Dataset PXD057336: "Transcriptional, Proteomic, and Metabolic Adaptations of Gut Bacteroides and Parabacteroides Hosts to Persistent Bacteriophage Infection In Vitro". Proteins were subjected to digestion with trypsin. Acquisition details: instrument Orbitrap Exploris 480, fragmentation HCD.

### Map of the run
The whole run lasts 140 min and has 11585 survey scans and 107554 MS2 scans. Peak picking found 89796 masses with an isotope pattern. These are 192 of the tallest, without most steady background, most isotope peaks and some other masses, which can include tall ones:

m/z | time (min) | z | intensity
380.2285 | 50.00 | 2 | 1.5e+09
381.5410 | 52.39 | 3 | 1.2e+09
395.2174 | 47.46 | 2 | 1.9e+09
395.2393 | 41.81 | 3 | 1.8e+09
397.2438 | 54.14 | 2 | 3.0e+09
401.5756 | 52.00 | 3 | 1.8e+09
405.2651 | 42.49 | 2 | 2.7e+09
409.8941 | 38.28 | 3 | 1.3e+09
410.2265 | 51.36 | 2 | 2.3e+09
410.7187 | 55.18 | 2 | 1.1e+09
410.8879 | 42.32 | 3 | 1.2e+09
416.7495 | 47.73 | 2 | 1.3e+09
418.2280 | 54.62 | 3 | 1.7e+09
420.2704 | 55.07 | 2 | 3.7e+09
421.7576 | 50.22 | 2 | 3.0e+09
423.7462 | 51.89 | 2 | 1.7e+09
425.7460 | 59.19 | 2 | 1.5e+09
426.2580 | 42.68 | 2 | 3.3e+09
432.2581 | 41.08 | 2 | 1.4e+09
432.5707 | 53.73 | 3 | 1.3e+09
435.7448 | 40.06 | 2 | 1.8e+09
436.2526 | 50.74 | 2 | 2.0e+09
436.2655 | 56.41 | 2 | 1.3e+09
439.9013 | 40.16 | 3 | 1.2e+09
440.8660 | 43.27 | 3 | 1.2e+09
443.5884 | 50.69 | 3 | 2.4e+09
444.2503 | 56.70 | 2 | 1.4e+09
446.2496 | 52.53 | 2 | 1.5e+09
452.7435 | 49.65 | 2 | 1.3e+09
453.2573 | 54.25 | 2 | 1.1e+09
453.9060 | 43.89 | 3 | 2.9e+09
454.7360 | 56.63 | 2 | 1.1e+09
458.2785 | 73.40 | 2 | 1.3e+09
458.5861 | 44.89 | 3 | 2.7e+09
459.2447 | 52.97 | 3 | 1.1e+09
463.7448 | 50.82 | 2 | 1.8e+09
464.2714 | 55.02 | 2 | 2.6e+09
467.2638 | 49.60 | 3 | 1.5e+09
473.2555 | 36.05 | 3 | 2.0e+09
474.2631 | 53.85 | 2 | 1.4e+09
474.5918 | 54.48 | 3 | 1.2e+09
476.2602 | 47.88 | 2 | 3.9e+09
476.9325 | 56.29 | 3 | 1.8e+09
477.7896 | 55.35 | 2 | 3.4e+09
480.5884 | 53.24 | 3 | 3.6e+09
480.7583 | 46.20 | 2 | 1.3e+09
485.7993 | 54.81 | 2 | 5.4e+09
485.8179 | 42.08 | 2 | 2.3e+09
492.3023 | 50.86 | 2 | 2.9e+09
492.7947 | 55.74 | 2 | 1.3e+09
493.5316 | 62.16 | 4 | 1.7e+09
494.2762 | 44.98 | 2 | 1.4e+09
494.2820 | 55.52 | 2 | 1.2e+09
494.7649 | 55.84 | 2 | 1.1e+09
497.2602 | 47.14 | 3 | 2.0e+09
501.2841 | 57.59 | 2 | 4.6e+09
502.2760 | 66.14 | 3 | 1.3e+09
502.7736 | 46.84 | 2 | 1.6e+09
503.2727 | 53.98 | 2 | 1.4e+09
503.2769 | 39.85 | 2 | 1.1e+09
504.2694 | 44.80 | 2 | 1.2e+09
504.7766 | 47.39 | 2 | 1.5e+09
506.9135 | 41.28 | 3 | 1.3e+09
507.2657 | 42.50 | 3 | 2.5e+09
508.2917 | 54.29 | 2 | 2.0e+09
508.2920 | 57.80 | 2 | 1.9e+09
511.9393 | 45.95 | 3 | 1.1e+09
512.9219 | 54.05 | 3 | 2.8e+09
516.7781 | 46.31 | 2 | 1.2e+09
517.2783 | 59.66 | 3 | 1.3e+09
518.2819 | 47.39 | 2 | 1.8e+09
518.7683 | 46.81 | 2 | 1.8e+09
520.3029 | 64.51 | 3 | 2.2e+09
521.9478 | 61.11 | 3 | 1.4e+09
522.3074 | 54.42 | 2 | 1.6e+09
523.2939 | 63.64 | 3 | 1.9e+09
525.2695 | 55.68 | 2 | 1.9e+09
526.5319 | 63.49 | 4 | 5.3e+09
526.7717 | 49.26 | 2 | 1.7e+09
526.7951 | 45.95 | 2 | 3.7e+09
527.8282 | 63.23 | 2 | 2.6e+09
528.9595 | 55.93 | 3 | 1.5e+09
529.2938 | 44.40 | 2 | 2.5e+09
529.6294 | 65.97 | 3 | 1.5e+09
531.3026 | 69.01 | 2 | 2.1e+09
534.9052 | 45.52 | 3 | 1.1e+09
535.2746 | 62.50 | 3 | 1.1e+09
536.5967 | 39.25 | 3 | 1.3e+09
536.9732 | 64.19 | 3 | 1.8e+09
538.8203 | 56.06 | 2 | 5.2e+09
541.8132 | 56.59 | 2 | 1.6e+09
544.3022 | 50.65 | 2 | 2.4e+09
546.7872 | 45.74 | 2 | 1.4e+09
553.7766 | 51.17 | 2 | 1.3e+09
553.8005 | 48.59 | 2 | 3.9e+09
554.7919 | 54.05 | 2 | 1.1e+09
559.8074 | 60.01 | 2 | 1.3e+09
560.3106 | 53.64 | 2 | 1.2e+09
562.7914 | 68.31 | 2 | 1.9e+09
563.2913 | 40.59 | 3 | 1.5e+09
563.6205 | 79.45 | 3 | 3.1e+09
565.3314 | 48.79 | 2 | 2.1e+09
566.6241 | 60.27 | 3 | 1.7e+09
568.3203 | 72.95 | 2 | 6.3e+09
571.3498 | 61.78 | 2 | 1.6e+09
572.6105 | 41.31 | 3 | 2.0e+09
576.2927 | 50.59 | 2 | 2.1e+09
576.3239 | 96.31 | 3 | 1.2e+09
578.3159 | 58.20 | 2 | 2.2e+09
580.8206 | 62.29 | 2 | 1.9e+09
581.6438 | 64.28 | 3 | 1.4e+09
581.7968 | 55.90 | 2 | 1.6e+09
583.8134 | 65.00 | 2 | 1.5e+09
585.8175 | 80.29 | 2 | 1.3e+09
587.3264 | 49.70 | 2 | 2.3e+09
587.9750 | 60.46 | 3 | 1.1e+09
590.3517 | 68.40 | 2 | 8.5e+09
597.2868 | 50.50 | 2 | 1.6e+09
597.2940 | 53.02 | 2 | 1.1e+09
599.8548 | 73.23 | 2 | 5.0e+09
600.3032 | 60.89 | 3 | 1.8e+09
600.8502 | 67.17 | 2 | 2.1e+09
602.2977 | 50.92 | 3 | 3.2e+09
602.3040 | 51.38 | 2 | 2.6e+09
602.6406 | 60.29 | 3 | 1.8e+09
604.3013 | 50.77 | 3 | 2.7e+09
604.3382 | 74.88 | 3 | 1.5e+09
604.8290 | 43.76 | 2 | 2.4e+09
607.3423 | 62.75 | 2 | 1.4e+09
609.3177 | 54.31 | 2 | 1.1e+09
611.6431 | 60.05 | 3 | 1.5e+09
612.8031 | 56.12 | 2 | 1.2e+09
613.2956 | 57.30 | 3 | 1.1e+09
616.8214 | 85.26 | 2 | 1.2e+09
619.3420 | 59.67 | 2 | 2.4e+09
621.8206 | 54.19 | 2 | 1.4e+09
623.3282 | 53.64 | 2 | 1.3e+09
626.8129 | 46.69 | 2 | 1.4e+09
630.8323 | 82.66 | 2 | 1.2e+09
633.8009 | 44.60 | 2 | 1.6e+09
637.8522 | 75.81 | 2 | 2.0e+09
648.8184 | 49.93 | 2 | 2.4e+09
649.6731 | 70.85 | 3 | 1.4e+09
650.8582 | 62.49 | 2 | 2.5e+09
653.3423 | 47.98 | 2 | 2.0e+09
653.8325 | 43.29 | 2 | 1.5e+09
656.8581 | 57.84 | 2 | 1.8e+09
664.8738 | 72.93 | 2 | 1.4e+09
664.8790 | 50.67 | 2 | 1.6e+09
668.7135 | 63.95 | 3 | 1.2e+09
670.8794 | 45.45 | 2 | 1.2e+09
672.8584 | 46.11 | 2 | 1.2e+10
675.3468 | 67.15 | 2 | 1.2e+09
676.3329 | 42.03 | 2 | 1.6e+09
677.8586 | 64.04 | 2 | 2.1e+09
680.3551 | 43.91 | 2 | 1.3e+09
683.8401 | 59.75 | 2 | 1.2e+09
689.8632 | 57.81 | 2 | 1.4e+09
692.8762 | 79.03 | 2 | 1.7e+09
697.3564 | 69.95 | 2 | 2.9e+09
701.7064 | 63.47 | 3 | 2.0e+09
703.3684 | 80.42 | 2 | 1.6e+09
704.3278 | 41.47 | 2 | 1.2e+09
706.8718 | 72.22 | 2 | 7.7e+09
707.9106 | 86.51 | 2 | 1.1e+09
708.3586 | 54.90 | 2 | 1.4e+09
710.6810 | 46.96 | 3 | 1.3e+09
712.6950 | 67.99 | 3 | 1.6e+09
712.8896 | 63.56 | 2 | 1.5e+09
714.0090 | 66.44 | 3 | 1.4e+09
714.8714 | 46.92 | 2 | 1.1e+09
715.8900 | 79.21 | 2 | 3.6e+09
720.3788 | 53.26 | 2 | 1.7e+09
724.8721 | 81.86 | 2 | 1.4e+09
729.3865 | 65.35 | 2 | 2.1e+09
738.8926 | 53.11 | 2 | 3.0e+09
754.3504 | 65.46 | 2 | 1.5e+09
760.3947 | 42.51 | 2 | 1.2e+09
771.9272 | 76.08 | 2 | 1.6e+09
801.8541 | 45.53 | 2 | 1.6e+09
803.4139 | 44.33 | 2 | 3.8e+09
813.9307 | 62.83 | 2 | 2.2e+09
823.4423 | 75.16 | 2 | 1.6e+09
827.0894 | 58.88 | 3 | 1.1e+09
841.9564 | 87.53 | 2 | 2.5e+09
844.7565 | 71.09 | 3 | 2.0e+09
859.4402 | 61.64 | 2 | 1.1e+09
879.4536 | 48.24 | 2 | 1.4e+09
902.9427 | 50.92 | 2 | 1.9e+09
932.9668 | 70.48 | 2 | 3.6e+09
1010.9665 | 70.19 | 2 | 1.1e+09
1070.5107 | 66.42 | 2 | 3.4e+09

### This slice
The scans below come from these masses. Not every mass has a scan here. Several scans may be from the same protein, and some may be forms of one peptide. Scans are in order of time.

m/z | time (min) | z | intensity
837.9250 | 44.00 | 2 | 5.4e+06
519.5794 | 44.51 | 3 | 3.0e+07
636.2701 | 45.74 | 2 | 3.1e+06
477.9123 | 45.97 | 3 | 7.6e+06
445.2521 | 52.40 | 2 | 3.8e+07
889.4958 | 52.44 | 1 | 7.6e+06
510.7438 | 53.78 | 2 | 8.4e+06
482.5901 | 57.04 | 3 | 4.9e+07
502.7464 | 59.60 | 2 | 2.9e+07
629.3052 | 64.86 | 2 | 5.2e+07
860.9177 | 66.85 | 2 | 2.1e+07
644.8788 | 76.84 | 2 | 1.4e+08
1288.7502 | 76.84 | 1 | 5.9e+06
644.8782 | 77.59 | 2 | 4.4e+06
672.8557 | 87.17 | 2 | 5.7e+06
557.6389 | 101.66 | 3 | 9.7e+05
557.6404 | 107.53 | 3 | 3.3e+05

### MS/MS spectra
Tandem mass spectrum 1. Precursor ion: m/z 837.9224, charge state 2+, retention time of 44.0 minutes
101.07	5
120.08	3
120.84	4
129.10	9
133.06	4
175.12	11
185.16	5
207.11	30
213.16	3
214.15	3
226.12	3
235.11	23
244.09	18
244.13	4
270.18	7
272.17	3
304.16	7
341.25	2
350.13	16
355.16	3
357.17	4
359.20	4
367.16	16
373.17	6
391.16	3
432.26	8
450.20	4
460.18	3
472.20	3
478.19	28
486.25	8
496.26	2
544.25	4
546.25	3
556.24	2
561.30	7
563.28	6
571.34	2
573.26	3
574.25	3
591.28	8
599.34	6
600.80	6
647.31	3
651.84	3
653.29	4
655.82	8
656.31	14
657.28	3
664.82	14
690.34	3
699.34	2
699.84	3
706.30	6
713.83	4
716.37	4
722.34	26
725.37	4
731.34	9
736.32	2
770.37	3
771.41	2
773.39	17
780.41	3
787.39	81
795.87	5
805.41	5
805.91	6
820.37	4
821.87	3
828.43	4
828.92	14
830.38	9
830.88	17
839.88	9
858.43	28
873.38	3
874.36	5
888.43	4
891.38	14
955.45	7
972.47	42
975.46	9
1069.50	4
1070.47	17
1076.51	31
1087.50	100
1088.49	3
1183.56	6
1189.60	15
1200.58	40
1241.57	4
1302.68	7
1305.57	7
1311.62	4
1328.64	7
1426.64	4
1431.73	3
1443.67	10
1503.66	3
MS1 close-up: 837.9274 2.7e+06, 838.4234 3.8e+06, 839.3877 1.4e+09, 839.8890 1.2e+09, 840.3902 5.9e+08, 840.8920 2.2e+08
Peptide: DKELITSYTQHSPR
Confidence: confident
From: DUF2156 domain-containing protein (DWX27_19745, A0A415AJI9, Bacteroides intestinalis)
Annotated peaks: Imm-Q (101.07), y1 (175.12), b2-H2O (226.12), b2 (244.13), y2 (272.17), b3-H2O (355.16), y3 (359.20), b3 (373.17), b4 (486.25), y4 (496.26), a5 (571.34), b5 (599.34), y11++ (651.84), y12++ (716.37), y6 (725.37), y13-H2O++ (771.41), y13++ (780.41), prec-H2O++ (828.92), y7 (888.43), y8 (975.46), y9 (1076.51), y10 (1189.60), y11 (1302.68), y12 (1431.73)

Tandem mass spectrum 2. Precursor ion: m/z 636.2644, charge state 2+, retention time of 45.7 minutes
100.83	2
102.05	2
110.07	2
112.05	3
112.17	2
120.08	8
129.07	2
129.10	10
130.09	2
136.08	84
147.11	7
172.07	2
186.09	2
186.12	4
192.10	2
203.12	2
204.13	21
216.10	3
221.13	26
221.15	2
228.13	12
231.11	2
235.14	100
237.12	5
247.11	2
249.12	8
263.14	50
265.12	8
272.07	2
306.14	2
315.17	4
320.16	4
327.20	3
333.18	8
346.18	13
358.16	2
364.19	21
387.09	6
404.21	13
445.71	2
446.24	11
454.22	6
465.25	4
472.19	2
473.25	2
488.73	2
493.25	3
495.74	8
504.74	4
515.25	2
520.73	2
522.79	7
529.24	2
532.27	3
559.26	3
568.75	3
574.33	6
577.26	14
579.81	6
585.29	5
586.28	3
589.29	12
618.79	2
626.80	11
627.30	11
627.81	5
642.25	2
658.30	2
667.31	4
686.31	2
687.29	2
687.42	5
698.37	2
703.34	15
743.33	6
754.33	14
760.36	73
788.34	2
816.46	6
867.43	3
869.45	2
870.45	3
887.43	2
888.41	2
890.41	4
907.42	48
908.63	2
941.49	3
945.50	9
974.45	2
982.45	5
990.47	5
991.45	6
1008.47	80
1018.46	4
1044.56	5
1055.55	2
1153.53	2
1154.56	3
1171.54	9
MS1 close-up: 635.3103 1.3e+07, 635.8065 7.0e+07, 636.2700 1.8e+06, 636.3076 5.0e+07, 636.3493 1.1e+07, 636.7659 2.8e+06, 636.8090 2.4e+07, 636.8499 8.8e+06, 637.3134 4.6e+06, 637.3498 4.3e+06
Peptide: EC[Carbamidomethyl]DISAEEYR
Confidence: probable
From: XRE family transcriptional regulator (DWZ95_12935, A0A415N7Q8, Bacteroides intestinalis)
Annotated peaks: a1 (102.05), Imm-Y (136.08), b2-H2O (272.07), b3-H2O (387.09), y5 (667.31), y6 (754.33), y7 (867.43), y8 (982.45)
Further peaks fit a co-eluting peptide: VYTFGNGQAEGK (2+), giving y1 (147.11), y2 (204.13), b2 (263.14), y3 (333.18), b3 (364.19), y4 (404.21), y5 (532.27), y6 (589.29), y7 (703.34), y8 (760.36), y9 (907.42), y10 (1008.47), y11 (1171.54)

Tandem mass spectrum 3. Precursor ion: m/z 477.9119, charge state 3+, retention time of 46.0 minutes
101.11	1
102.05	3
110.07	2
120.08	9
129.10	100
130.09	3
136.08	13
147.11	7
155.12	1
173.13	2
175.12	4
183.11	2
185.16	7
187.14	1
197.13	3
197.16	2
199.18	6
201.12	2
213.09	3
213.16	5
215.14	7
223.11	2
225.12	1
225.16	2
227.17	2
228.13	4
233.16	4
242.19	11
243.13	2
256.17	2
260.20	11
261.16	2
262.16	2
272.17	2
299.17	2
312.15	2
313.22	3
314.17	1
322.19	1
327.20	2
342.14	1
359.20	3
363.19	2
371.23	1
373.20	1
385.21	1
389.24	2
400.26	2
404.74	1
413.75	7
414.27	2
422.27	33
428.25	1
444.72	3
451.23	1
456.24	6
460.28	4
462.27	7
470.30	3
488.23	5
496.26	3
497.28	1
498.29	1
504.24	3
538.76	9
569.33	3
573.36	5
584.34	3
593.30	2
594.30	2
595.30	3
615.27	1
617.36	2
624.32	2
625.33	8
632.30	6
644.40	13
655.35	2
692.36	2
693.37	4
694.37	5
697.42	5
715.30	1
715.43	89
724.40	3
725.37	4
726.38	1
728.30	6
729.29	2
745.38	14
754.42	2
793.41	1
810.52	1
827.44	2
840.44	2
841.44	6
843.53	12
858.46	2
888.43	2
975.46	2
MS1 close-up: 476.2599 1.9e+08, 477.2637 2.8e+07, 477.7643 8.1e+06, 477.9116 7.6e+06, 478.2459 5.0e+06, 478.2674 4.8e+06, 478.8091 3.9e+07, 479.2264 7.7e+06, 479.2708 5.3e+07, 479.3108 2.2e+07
Against scan 1, this peptide measures about 243.12 Da lighter. Shared peaks include scan 1's y1, y2, y3, y4, y6, y7 and y8. Shifted by that mass: scan 1's b4 to 243.13 (b2 here).
Peptide: ELITSYTQHSPR
Confidence: probable
From: DUF2156 domain-containing protein (DWX27_19745, A0A415AJI9, Bacteroides intestinalis)
Annotated peaks: a1 (102.05), Imm-H (110.07), Imm-Y (136.08), y1 (175.12), a2 (215.14), b2-H2O (225.12), b2 (243.13), y2 (272.17), y3 (359.20), y6++ (363.19), y7++ (444.72), y8++ (488.23), y4 (496.26), y9++ (538.76), y10++ (595.30), y5 (624.32), y6 (725.37), y7 (888.43), y8 (975.46)
Further peaks fit a co-eluting peptide: IKAALAELK (2+), giving y1 (147.11), b2 (242.19), y2 (260.20), b3 (313.22), y3 (389.24), y4 (460.28), y5 (573.36), y6 (644.40), b7 (697.42), y7 (715.43), y8 (843.53)

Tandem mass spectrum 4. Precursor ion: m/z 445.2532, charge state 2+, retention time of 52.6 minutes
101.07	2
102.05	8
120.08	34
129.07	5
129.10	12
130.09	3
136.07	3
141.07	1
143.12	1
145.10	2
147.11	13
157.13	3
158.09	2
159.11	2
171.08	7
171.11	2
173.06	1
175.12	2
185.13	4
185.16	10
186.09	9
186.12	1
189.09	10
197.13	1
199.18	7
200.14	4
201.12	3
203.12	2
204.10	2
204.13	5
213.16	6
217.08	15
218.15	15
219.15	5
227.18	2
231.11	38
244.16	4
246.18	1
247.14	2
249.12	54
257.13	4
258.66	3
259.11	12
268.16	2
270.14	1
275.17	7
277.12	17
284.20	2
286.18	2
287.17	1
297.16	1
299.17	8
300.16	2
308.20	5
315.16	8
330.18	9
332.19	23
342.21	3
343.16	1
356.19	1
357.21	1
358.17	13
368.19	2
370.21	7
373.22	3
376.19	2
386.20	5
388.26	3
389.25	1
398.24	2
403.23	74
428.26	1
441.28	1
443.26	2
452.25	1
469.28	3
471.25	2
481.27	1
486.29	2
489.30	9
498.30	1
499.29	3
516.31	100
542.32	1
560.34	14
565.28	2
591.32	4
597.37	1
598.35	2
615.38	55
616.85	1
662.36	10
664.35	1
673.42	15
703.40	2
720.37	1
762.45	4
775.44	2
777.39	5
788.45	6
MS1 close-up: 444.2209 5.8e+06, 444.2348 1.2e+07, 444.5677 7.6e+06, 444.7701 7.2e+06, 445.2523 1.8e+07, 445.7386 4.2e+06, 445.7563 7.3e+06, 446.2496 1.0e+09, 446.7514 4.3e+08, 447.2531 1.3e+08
Peptide: TDLATLAGK
Confidence: probable
From: DUF2156 domain-containing protein (DWX27_19745, A0A415AJI9, Bacteroides intestinalis)
Annotated peaks: y1-H2O (129.10), y1-NH3 (130.09), y1 (147.11), y2-H2O (186.12), a2 (189.09), y2 (204.13), b2 (217.08), y3 (275.17), y5 (489.30), y6-H2O (542.32), y6 (560.34), y7 (673.42), y8 (788.45)
Further peaks fit a co-eluting peptide: EFVLANAK (2+), giving y2 (218.15), b2 (277.12), y3 (332.19), b3 (376.19), y4 (403.23), y5 (516.31), y6 (615.38), y7 (762.45)

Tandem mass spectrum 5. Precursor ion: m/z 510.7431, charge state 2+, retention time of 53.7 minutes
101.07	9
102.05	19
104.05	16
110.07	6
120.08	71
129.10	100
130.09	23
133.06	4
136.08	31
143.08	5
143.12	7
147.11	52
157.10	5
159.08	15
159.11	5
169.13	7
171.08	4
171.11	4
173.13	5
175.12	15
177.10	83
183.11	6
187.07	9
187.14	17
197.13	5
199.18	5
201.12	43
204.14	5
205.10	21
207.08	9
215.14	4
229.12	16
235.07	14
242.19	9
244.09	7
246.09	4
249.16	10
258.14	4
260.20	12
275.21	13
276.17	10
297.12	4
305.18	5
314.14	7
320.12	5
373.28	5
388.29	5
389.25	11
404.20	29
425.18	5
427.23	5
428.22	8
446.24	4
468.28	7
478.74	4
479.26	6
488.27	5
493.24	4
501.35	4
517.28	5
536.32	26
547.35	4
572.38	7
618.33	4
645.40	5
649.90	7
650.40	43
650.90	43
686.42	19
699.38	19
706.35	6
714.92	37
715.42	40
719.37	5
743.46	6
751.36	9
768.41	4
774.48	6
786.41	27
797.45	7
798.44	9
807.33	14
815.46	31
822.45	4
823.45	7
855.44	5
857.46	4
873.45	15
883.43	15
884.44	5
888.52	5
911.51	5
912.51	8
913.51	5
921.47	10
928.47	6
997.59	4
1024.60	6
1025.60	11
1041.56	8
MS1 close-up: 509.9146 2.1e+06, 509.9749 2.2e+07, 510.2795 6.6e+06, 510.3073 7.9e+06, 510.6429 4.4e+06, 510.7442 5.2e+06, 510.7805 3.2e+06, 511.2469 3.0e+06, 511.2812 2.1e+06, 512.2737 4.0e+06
Peptide: M[Oxidation]SSYFLTR
Confidence: confident
From: XRE family transcriptional regulator (DWZ95_12935, A0A415N7Q8, Bacteroides intestinalis)
Annotated peaks: Imm-M (104.05), Imm-F (120.08), Imm-Y (136.08), b2-CH4SO (171.08), y1 (175.12), a2 (207.08), b2 (235.07), y2 (276.17), y3 (389.25), y7-H2O++ (428.22), y4 (536.32), y5 (699.38), y6-H2O (768.41), y6 (786.41), y7 (873.45)

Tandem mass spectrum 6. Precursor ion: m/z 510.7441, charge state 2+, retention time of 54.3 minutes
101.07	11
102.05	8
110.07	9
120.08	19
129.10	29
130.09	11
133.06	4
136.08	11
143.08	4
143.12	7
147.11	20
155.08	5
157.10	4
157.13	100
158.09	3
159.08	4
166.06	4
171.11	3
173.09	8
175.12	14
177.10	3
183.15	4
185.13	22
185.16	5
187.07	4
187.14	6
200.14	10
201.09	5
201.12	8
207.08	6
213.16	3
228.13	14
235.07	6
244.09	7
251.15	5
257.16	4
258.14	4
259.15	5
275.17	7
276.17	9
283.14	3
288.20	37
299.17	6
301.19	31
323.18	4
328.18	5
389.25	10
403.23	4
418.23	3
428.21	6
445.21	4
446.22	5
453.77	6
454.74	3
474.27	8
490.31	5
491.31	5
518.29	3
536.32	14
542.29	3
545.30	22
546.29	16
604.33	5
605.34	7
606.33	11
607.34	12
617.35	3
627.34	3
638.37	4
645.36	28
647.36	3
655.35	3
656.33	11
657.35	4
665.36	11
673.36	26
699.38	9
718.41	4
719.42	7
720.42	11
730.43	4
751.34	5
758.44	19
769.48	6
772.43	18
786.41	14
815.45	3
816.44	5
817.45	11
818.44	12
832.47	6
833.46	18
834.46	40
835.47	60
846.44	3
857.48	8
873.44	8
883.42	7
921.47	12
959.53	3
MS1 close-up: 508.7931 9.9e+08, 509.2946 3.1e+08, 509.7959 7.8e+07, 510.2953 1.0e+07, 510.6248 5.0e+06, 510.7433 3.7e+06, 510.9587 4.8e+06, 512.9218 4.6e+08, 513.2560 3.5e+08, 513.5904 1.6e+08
The same precursor as scan 5. Recurring here: that scan's b2, y1, y3, y4, y5, y6 and y7.
Peptide: M[Oxidation]SSYFLTR
Confidence: probable
From: XRE family transcriptional regulator (DWZ95_12935, A0A415N7Q8, Bacteroides intestinalis)
Annotated peaks: Imm-F (120.08), Imm-Y (136.08), y1-NH3 (158.09), y1 (175.12), a2 (207.08), b2 (235.07), y3 (389.25), y4 (536.32), y5 (699.38), y6 (786.41), y7 (873.44)
Further peaks fit a co-eluting peptide: KTSTQVLVQAADLR (3+), giving y2 (288.20), y3 (403.23), b4 (418.23), y4 (474.27), y5 (545.30), b6 (645.36), y6 (673.36), b7 (758.44), y7 (772.43)

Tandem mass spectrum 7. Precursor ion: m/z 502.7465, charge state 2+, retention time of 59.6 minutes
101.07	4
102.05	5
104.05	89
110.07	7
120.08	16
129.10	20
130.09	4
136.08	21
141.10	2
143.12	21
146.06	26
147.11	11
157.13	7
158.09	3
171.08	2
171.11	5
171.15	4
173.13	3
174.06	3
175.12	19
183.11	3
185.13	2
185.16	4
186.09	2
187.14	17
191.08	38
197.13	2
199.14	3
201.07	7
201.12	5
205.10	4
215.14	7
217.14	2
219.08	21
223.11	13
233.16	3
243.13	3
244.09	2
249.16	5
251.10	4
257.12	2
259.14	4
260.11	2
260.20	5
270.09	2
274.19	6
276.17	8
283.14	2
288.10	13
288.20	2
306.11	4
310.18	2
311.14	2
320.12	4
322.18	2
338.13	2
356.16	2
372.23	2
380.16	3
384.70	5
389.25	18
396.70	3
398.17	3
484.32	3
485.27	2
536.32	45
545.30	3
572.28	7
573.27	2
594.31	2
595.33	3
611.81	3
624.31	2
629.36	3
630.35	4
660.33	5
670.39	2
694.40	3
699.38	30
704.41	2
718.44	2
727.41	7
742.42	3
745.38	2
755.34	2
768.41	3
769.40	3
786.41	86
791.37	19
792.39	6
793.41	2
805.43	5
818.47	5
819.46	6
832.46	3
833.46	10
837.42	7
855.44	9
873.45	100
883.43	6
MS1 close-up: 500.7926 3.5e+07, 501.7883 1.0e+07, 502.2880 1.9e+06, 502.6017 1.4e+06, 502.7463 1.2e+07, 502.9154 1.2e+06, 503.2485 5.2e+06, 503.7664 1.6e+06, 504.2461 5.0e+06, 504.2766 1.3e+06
Against scan 5, this peptide measures about 15.99 Da lighter. Shared peaks include scan 5's y1, y2, y3, y4, y5, y6 and y7. Moved by the same mass: that scan's b2 to 219.08.
Peptide: MSSYFLTR
Confidence: confident
From: XRE family transcriptional regulator (DWZ95_12935, A0A415N7Q8, Bacteroides intestinalis)
Annotated peaks: Imm-M (104.05), Imm-F (120.08), Imm-Y (136.08), y1-NH3 (158.09), y1 (175.12), internal-LT-CO (187.14), a2 (191.08), internal-LT-H2O (197.13), b2-H2O (201.07), internal-LT (215.14), b2 (219.08), internal-SY-CO (223.11), internal-SY (251.10), y2-NH3 (259.14), y2 (276.17), internal-YF-CO (283.14), b3-H2O (288.10), b3 (306.11), internal-YF (311.14), internal-SSY-H2O (320.12), internal-SSY (338.13), internal-SYF-H2O (380.16), y6-H2O++ (384.70), y3 (389.25), internal-SYF (398.17), y4 (536.32), y5 (699.38), y6-H2O (768.41), y6 (786.41), y7-H2O (855.44), y7 (873.45)

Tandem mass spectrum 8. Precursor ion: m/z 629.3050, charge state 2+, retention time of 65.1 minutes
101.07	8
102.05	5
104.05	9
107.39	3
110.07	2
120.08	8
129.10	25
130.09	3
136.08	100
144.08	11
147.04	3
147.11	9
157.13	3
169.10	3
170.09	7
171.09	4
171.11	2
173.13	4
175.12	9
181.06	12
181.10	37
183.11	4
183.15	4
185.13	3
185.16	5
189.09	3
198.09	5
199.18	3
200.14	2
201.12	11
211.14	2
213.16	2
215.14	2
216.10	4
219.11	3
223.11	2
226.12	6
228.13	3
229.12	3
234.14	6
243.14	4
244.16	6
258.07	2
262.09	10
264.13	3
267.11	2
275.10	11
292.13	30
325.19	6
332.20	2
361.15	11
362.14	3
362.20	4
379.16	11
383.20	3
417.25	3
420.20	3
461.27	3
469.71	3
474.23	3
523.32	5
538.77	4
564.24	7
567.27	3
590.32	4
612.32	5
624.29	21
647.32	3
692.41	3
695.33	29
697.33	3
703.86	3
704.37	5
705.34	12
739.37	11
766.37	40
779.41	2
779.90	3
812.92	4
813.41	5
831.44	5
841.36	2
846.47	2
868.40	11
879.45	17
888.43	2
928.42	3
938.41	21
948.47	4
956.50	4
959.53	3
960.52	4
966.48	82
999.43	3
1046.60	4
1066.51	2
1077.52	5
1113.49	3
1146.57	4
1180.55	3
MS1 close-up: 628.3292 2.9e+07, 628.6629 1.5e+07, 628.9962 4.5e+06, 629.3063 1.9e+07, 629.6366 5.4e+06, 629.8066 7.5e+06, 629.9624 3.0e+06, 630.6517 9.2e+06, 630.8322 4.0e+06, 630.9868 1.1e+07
Peptide: YQSLAAGFMNR
Confidence: confident
From: XRE family transcriptional regulator (DWZ95_12935, A0A415N7Q8, Bacteroides intestinalis)
Annotated peaks: Imm-Q (101.07), Imm-M (104.05), Imm-F (120.08), Imm-Y (136.08), internal-LA-CO (157.13), internal-SL-CO (173.13), y1 (175.12), internal-SL-H2O (183.11), internal-LA (185.13), internal-QS-H2O (198.09), internal-SL (201.12), internal-QS (216.10), a2 (264.13), b2-NH3 (275.10), b2 (292.13), b3-H2O (361.15), b3 (379.16), y3 (420.20), b4-H2O (474.23), y10-H2O++ (538.77), y4 (567.27), y5 (624.29), y6 (695.33), y7 (766.37), y8 (879.45), y9-H2O (948.47), y9 (966.48), y10-NH3 (1077.52)
Further peaks fit a co-eluting peptide: NM[Oxidation]FALLNKPGYEEESK (3+), giving y1 (147.11), y2 (234.14), b2 (262.09), y7 (841.36), y8 (938.41), y9 (1066.51), y10 (1180.55)

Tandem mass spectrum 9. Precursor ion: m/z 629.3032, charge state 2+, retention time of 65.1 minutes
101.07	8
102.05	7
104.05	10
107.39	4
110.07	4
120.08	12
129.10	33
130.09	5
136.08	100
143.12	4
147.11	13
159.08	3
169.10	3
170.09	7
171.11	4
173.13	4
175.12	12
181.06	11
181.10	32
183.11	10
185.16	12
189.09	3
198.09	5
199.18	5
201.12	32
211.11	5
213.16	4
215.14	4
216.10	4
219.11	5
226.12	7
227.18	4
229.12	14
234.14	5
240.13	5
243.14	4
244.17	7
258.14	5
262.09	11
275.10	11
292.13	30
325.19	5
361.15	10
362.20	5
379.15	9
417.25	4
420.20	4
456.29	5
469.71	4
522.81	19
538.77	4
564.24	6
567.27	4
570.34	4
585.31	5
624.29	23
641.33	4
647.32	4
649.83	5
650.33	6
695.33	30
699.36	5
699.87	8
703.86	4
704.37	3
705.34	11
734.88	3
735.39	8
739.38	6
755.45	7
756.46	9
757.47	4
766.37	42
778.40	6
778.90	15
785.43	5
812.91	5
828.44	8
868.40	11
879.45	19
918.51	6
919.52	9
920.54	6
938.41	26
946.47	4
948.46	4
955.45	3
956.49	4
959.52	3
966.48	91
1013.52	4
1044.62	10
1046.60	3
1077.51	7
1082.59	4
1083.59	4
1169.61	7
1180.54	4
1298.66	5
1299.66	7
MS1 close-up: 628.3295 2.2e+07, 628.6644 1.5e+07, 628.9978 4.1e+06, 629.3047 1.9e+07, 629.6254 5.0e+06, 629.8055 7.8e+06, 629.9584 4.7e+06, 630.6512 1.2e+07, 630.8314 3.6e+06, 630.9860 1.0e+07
Same precursor as scan 8 and at about the same time. The peaks in common include scan 8's y1, y3, y4, y5, y6, y7, y8 and y9.
Peptide: YQSLAAGFMNR
Confidence: confident
From: XRE family transcriptional regulator (DWZ95_12935, A0A415N7Q8, Bacteroides intestinalis)
Annotated peaks: Imm-Q (101.07), Imm-M (104.05), Imm-F (120.08), Imm-Y (136.08), internal-SL-CO (173.13), y1 (175.12), internal-SL-H2O (183.11), internal-QS-H2O (198.09), internal-SL (201.12), internal-QS (216.10), b2-NH3 (275.10), b2 (292.13), b3-H2O (361.15), y3 (420.20), y10-H2O++ (538.77), y4 (567.27), y5 (624.29), y6 (695.33), y7 (766.37), y8 (879.45), y9-H2O (948.46), y9 (966.48), y10-NH3 (1077.51)

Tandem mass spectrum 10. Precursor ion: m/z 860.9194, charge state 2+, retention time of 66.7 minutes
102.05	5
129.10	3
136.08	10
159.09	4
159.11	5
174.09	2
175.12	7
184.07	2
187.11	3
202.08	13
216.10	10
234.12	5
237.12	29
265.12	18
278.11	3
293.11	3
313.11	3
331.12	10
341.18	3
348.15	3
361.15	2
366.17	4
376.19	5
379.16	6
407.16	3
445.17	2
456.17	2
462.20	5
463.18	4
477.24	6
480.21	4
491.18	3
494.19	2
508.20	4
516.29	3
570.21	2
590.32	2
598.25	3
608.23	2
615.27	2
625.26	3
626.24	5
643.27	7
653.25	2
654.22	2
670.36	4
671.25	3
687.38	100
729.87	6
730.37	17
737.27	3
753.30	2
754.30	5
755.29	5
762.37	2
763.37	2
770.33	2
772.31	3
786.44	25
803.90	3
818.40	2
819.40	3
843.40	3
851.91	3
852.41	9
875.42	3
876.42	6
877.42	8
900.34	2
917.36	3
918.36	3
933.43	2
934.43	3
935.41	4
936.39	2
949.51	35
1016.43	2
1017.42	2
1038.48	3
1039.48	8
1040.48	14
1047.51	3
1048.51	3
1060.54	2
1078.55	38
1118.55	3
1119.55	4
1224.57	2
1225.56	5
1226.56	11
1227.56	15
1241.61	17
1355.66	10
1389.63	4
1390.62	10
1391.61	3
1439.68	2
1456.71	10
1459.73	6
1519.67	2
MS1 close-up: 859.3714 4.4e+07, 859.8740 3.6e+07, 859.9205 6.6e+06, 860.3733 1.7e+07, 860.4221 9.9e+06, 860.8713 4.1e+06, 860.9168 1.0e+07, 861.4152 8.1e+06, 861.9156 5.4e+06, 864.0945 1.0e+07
Peptide: TYTNYEYVPLTSNR
Confidence: probable
From: DUF2156 domain-containing protein (DWX27_19745, A0A415AJI9, Bacteroides intestinalis)
Annotated peaks: Imm-E (102.05), Imm-Y (136.08), y1 (175.12), internal-TN (216.10), a2 (237.12), b2 (265.12), internal-NY (278.11), internal-YE (293.11), b3-H2O (348.15), internal-YTN-H2O (361.15), b3 (366.17), y3 (376.19), internal-YTN (379.16), internal-NYE (407.16), internal-YEY (456.17), b4-H2O (462.20), b4-NH3 (463.18), y4 (477.24), b4 (480.21), internal-TNYE (508.20), y5 (590.32), a5 (615.27), b5-H2O (625.26), b5-NH3 (626.24), b5 (643.27), y6-NH3 (670.36), y6 (687.38), b6-H2O (754.30), b6-NH3 (755.29), b6 (772.31), y7 (786.44), prec-H2O++ (851.91), b7-H2O (917.36), b7-NH3 (918.36), y8 (949.51), b8-H2O (1016.43), b8-NH3 (1017.42), y9-H2O (1060.54), y9 (1078.55), b10-H2O (1226.56), b10-NH3 (1227.56), y10 (1241.61), y11 (1355.66), y12-NH3 (1439.68), y12 (1456.71)
Further peaks fit a co-eluting peptide: NSEYWYNNMNNIR (2+), giving b2 (202.08), b3 (331.12), b4 (494.19), y4 (516.29), y7 (875.42), y8 (1038.48)

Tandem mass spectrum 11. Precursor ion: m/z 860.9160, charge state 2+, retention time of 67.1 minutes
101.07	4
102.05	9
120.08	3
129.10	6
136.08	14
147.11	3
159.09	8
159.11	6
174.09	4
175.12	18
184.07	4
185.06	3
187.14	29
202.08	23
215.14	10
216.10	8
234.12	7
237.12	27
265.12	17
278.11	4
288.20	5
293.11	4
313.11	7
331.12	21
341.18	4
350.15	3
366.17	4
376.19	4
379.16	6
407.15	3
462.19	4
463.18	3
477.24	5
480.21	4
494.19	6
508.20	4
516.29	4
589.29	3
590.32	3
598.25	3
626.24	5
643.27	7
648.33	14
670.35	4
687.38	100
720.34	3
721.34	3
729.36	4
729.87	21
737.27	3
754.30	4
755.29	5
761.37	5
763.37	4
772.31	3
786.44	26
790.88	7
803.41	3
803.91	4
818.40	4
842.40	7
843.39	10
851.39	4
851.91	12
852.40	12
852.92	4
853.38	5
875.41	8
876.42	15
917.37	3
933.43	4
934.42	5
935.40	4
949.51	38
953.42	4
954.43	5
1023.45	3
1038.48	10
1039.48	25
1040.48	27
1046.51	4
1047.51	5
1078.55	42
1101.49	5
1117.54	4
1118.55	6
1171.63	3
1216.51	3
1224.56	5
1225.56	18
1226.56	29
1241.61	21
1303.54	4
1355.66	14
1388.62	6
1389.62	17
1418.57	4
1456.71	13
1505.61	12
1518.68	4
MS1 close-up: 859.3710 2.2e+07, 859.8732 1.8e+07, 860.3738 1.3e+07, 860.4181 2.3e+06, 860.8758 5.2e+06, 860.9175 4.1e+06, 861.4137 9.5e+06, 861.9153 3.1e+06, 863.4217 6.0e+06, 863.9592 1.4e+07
The same precursor as scan 10 and at about the same time. The peaks in common include that scan's y4, y6, y7, y8, y9, y10, y11 and y12.
Peptide: TYTNYEYVPLTSNR
Confidence: confident
From: DUF2156 domain-containing protein (DWX27_19745, A0A415AJI9, Bacteroides intestinalis)
Annotated peaks: Imm-E (102.05), Imm-Y (136.08), y1 (175.12), internal-LT-CO (187.14), internal-LT (215.14), internal-TN (216.10), a2 (237.12), b2 (265.12), internal-NY (278.11), internal-YE (293.11), y3 (376.19), internal-YTN (379.16), internal-NYE (407.15), b4-NH3 (463.18), y4 (477.24), b4 (480.21), internal-TNYE (508.20), b5-NH3 (626.24), b5 (643.27), y6-NH3 (670.35), y6 (687.38), y12-NH3++ (720.34), b6-H2O (754.30), b6-NH3 (755.29), b6 (772.31), y7 (786.44), prec-H2O++ (851.91), prec-NH3++ (852.40), b7-H2O (917.37), y8 (949.51), y9 (1078.55), b10-H2O (1226.56), y10 (1241.61), y11 (1355.66), y12 (1456.71)
Further peaks fit a co-eluting peptide: NSEYWYNNMNNIR (2+), giving b2 (202.08), y2 (288.20), b3 (331.12), b4 (494.19), y4 (516.29), y6 (761.37), y7 (875.41), y8 (1038.48), y9 (1224.56)

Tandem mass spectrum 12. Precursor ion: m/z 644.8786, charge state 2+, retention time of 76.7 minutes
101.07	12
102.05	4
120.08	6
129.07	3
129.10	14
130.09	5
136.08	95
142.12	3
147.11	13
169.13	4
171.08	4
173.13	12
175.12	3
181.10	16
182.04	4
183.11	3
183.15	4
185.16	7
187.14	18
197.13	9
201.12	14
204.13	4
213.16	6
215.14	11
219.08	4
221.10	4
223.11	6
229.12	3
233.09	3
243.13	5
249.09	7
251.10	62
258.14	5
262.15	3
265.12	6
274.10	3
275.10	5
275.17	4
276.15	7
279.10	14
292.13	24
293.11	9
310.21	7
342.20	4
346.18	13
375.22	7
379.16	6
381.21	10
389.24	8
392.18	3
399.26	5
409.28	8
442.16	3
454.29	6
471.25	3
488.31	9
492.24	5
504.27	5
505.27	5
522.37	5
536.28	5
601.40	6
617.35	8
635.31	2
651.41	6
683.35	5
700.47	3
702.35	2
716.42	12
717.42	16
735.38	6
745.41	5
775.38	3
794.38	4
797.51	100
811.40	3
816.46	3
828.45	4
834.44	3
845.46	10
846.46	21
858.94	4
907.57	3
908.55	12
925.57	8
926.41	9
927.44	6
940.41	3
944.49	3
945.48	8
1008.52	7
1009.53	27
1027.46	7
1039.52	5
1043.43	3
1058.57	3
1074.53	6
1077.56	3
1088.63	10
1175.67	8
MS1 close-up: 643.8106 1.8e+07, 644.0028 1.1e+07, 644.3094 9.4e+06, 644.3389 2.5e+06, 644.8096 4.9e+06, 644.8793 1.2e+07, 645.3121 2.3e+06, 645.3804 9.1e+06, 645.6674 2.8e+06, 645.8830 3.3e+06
Peptide: LSYQPVIVLEK
Confidence: confident
From: DUF2156 domain-containing protein (DWX27_19745, A0A415AJI9, Bacteroides intestinalis)
Annotated peaks: Imm-Q (101.07), Imm-E (102.05), y1-H2O (129.10), y1-NH3 (130.09), Imm-Y (136.08), y1 (147.11), a2 (173.13), b2-H2O (183.11), b2 (201.12), y2-H2O (258.14), y2 (276.15), internal-PVI (310.21), internal-VLE (342.20), b3-H2O (346.18), internal-SYQ (379.16), y3 (389.24), y7++ (399.26), internal-PVIV (409.28), y8-H2O++ (454.29), y4 (488.31), b4 (492.24), y5 (601.40), internal-PVIVLE (651.41), y7 (797.51), y8-H2O (907.57), y8-NH3 (908.55), y8 (925.57), y9 (1088.63), y10 (1175.67)
Further peaks fit a co-eluting peptide: DYYEVLEVEK (2+), giving b2 (279.10), y3 (375.22), b3 (442.16), y4 (504.27), y5 (617.35), y6 (716.42), y7 (845.46), y8 (1008.52)

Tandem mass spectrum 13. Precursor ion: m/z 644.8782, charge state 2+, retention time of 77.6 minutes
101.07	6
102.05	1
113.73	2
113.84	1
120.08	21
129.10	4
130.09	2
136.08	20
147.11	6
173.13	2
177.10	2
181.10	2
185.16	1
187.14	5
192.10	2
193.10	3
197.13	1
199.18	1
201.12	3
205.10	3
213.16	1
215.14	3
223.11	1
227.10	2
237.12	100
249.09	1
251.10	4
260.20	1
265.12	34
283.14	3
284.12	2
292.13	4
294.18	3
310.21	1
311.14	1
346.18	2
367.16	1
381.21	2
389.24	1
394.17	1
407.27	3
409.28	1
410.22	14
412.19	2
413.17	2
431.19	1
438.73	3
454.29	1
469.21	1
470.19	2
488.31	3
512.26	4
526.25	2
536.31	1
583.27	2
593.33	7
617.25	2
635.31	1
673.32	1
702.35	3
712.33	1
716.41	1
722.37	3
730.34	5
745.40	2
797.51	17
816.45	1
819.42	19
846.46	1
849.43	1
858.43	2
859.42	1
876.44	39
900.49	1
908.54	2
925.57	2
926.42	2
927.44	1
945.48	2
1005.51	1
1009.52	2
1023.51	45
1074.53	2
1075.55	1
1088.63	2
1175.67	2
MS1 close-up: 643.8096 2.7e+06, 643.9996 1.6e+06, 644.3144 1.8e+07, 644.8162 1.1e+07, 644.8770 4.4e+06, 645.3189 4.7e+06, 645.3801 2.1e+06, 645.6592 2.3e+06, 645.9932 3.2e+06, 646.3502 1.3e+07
The same precursor as scan 12. The peaks in common include scan 12's b2, y1, y3, y4, y7, y8, y9 and y10.
Peptide: LSYQPVIVLEK
Confidence: probable
From: DUF2156 domain-containing protein (DWX27_19745, A0A415AJI9, Bacteroides intestinalis)
Annotated peaks: Imm-Q (101.07), Imm-E (102.05), y1-H2O (129.10), y1-NH3 (130.09), Imm-Y (136.08), y1 (147.11), a2 (173.13), b2 (201.12), b3-H2O (346.18), y3 (389.24), y8-H2O++ (454.29), y4 (488.31), y9-NH3++ (536.31), y7 (797.51), y8-NH3 (908.54), y8 (925.57), y9 (1088.63), y10 (1175.67)
Further peaks fit a co-eluting peptide: TYFGPEGELFK (2+), giving b2 (265.12), y2 (294.18), y3 (407.27), b3 (412.19), b4 (469.21), y5 (593.33), y6 (722.37), y7 (819.42), y8 (876.44), y9 (1023.51)

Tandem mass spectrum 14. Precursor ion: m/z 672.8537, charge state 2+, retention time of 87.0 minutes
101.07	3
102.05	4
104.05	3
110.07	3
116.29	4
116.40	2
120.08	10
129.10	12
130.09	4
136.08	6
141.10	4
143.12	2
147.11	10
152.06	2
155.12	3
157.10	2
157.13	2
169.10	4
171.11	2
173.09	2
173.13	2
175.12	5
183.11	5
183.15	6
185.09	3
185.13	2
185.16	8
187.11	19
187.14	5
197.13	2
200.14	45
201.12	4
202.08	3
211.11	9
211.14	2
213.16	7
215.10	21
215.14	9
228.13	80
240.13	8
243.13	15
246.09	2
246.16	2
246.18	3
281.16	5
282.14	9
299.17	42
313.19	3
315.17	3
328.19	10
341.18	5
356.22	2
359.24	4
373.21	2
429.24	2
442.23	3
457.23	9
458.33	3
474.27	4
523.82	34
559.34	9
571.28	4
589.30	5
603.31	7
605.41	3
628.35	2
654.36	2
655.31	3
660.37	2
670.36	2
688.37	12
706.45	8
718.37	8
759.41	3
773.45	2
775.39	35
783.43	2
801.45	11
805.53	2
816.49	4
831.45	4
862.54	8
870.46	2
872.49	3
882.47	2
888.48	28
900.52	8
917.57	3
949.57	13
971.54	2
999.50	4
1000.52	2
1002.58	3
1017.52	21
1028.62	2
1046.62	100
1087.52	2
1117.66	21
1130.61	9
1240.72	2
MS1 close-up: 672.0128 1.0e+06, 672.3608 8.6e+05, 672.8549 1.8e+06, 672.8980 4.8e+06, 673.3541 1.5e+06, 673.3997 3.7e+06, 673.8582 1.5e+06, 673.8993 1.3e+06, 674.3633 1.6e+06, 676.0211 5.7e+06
Peptide: DVLELTAEDIAR
Confidence: confident
From: XRE family transcriptional regulator (DWZ95_12935, A0A415N7Q8, Bacteroides intestinalis)
Annotated peaks: Imm-E (102.05), y1 (175.12), a2 (187.11), b2 (215.10), y2 (246.16), b3 (328.19), internal-LEL (356.22), y3 (359.24), a4 (429.24), b4 (457.23), y4 (474.27), y5 (603.31), y7 (775.39), y8-H2O (870.46), y8 (888.48), y9-H2O (999.50), y9 (1017.52), y10 (1130.61)
Further peaks fit a co-eluting peptide: NLAPSGVTFVIVK (2+), giving y1 (147.11), b2 (228.13), y2 (246.18), b3 (299.17), y4 (458.33), y5 (605.41), y6 (706.45), y8 (862.54), y9 (949.57), y10 (1046.62), y11 (1117.66)

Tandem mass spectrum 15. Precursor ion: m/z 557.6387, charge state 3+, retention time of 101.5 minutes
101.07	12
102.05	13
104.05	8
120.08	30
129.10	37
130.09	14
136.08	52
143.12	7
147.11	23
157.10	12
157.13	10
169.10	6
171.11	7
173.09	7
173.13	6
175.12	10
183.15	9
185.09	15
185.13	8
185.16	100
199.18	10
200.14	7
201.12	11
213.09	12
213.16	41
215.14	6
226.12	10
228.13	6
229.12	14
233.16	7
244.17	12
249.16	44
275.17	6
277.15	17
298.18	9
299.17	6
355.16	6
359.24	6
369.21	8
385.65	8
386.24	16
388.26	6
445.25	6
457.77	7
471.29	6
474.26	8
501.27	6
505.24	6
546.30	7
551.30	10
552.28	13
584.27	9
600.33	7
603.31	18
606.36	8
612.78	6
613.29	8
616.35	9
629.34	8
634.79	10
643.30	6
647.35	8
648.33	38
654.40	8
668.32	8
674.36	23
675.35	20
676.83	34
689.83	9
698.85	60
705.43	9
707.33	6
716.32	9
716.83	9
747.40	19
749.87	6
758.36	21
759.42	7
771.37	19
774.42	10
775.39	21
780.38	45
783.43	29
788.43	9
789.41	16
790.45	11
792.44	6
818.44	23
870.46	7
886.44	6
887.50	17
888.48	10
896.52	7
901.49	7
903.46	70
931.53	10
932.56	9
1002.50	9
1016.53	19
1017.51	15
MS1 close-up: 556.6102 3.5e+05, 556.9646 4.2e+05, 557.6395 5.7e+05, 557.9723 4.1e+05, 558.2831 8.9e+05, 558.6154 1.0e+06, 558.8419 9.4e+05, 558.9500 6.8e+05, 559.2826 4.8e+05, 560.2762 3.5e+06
Compared with scan 14, the neutral mass is about 326.20 Da heavier. Shared peaks include scan 14's y1, y3, y4, y5, y7, y8 and y9. Shifted by that mass: that scan's b3 to 654.40 (b6 here), b4 to 783.43 (b7 here).
Peptide: GLRDVLELTAEDIAR
Confidence: confident
From: XRE family transcriptional regulator (DWZ95_12935, A0A415N7Q8, Bacteroides intestinalis)
Annotated peaks: Imm-E (102.05), a2 (143.12), b2 (171.11), y1 (175.12), y3 (359.24), y4 (474.26), y5 (603.31), b12-NH3++ (648.33), b6 (654.40), y6 (674.36), y7-NH3 (758.36), y7 (775.39), b7 (783.43), y8-H2O (870.46), y8 (888.48), b8 (896.52), y9 (1017.51)

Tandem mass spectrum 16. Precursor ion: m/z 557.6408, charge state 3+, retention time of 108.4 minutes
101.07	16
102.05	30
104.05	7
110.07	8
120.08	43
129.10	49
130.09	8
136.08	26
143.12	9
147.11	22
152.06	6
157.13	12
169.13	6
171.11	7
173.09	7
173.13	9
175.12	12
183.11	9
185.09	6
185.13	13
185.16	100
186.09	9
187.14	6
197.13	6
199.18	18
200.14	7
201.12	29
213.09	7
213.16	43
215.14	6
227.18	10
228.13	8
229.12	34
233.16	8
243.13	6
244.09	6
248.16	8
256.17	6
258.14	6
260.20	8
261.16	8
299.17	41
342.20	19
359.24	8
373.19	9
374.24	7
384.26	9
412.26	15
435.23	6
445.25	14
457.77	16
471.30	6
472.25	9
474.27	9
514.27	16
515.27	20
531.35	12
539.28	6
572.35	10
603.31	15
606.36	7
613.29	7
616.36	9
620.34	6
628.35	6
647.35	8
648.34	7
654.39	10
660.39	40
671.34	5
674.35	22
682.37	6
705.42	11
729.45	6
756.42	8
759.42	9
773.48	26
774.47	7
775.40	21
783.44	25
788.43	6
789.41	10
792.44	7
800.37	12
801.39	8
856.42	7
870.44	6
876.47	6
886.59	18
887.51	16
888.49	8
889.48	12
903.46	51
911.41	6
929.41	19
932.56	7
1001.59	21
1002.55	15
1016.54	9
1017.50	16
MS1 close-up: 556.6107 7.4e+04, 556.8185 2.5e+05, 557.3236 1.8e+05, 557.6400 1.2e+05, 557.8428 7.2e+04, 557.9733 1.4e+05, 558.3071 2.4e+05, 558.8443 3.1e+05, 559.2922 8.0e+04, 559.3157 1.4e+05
The same precursor as scan 15, but 7 min later. The peaks in common include that scan's y1, y3, y4, y5, y6, y7, y8 and y9.
Peptide: GLRDVLELTAEDIAR
Confidence: probable
From: XRE family transcriptional regulator (DWZ95_12935, A0A415N7Q8, Bacteroides intestinalis)
Annotated peaks: Imm-E (102.05), a2 (143.12), b2 (171.11), y1 (175.12), y3 (359.24), y4 (474.27), y5 (603.31), b12-NH3++ (648.34), b6 (654.39), y6 (674.35), y7 (775.40), b7 (783.44), y8 (888.49), y9 (1017.50)

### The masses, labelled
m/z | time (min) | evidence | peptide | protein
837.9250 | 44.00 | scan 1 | DKELITSYTQHSPR | DUF2156 domain-containing protein (A0A415AJI9)
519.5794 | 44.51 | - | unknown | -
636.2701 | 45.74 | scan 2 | EC[Carbamidomethyl]DISAEEYR | XRE family transcriptional regulator (A0A415N7Q8)
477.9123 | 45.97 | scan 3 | ELITSYTQHSPR | DUF2156 domain-containing protein (A0A415AJI9)
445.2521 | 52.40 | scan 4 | TDLATLAGK | DUF2156 domain-containing protein (A0A415AJI9)
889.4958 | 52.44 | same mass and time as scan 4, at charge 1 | TDLATLAGK | DUF2156 domain-containing protein (A0A415AJI9)
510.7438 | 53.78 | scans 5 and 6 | M[Oxidation]SSYFLTR | XRE family transcriptional regulator (A0A415N7Q8)
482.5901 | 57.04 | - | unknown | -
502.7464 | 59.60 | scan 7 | MSSYFLTR | XRE family transcriptional regulator (A0A415N7Q8)
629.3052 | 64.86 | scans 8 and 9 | YQSLAAGFMNR | XRE family transcriptional regulator (A0A415N7Q8)
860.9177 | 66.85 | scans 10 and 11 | TYTNYEYVPLTSNR | DUF2156 domain-containing protein (A0A415AJI9)
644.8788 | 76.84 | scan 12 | LSYQPVIVLEK | DUF2156 domain-containing protein (A0A415AJI9)
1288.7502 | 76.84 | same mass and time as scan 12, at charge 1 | LSYQPVIVLEK | DUF2156 domain-containing protein (A0A415AJI9)
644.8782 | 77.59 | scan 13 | LSYQPVIVLEK | DUF2156 domain-containing protein (A0A415AJI9)
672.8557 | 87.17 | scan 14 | DVLELTAEDIAR | XRE family transcriptional regulator (A0A415N7Q8)
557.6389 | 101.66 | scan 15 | GLRDVLELTAEDIAR | XRE family transcriptional regulator (A0A415N7Q8)
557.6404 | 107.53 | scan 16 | GLRDVLELTAEDIAR | XRE family transcriptional regulator (A0A415N7Q8)

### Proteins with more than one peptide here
- Scans 1, 3, 4, 10, 11, 12 and 13: 5 peptides of DUF2156 domain-containing protein (DWX27_19745, A0A415AJI9, Bacteroides intestinalis). These scans cover residues 11-24, 128-136, 151-164 and 280-290 of its 305 residues.
- Scans 2, 5, 6, 7, 8, 9, 14, 15 and 16: 5 peptides of XRE family transcriptional regulator (DWZ95_12935, A0A415N7Q8, Bacteroides intestinalis). These scans cover residues 14-38, 74-81 and 96-106 of its 184 residues.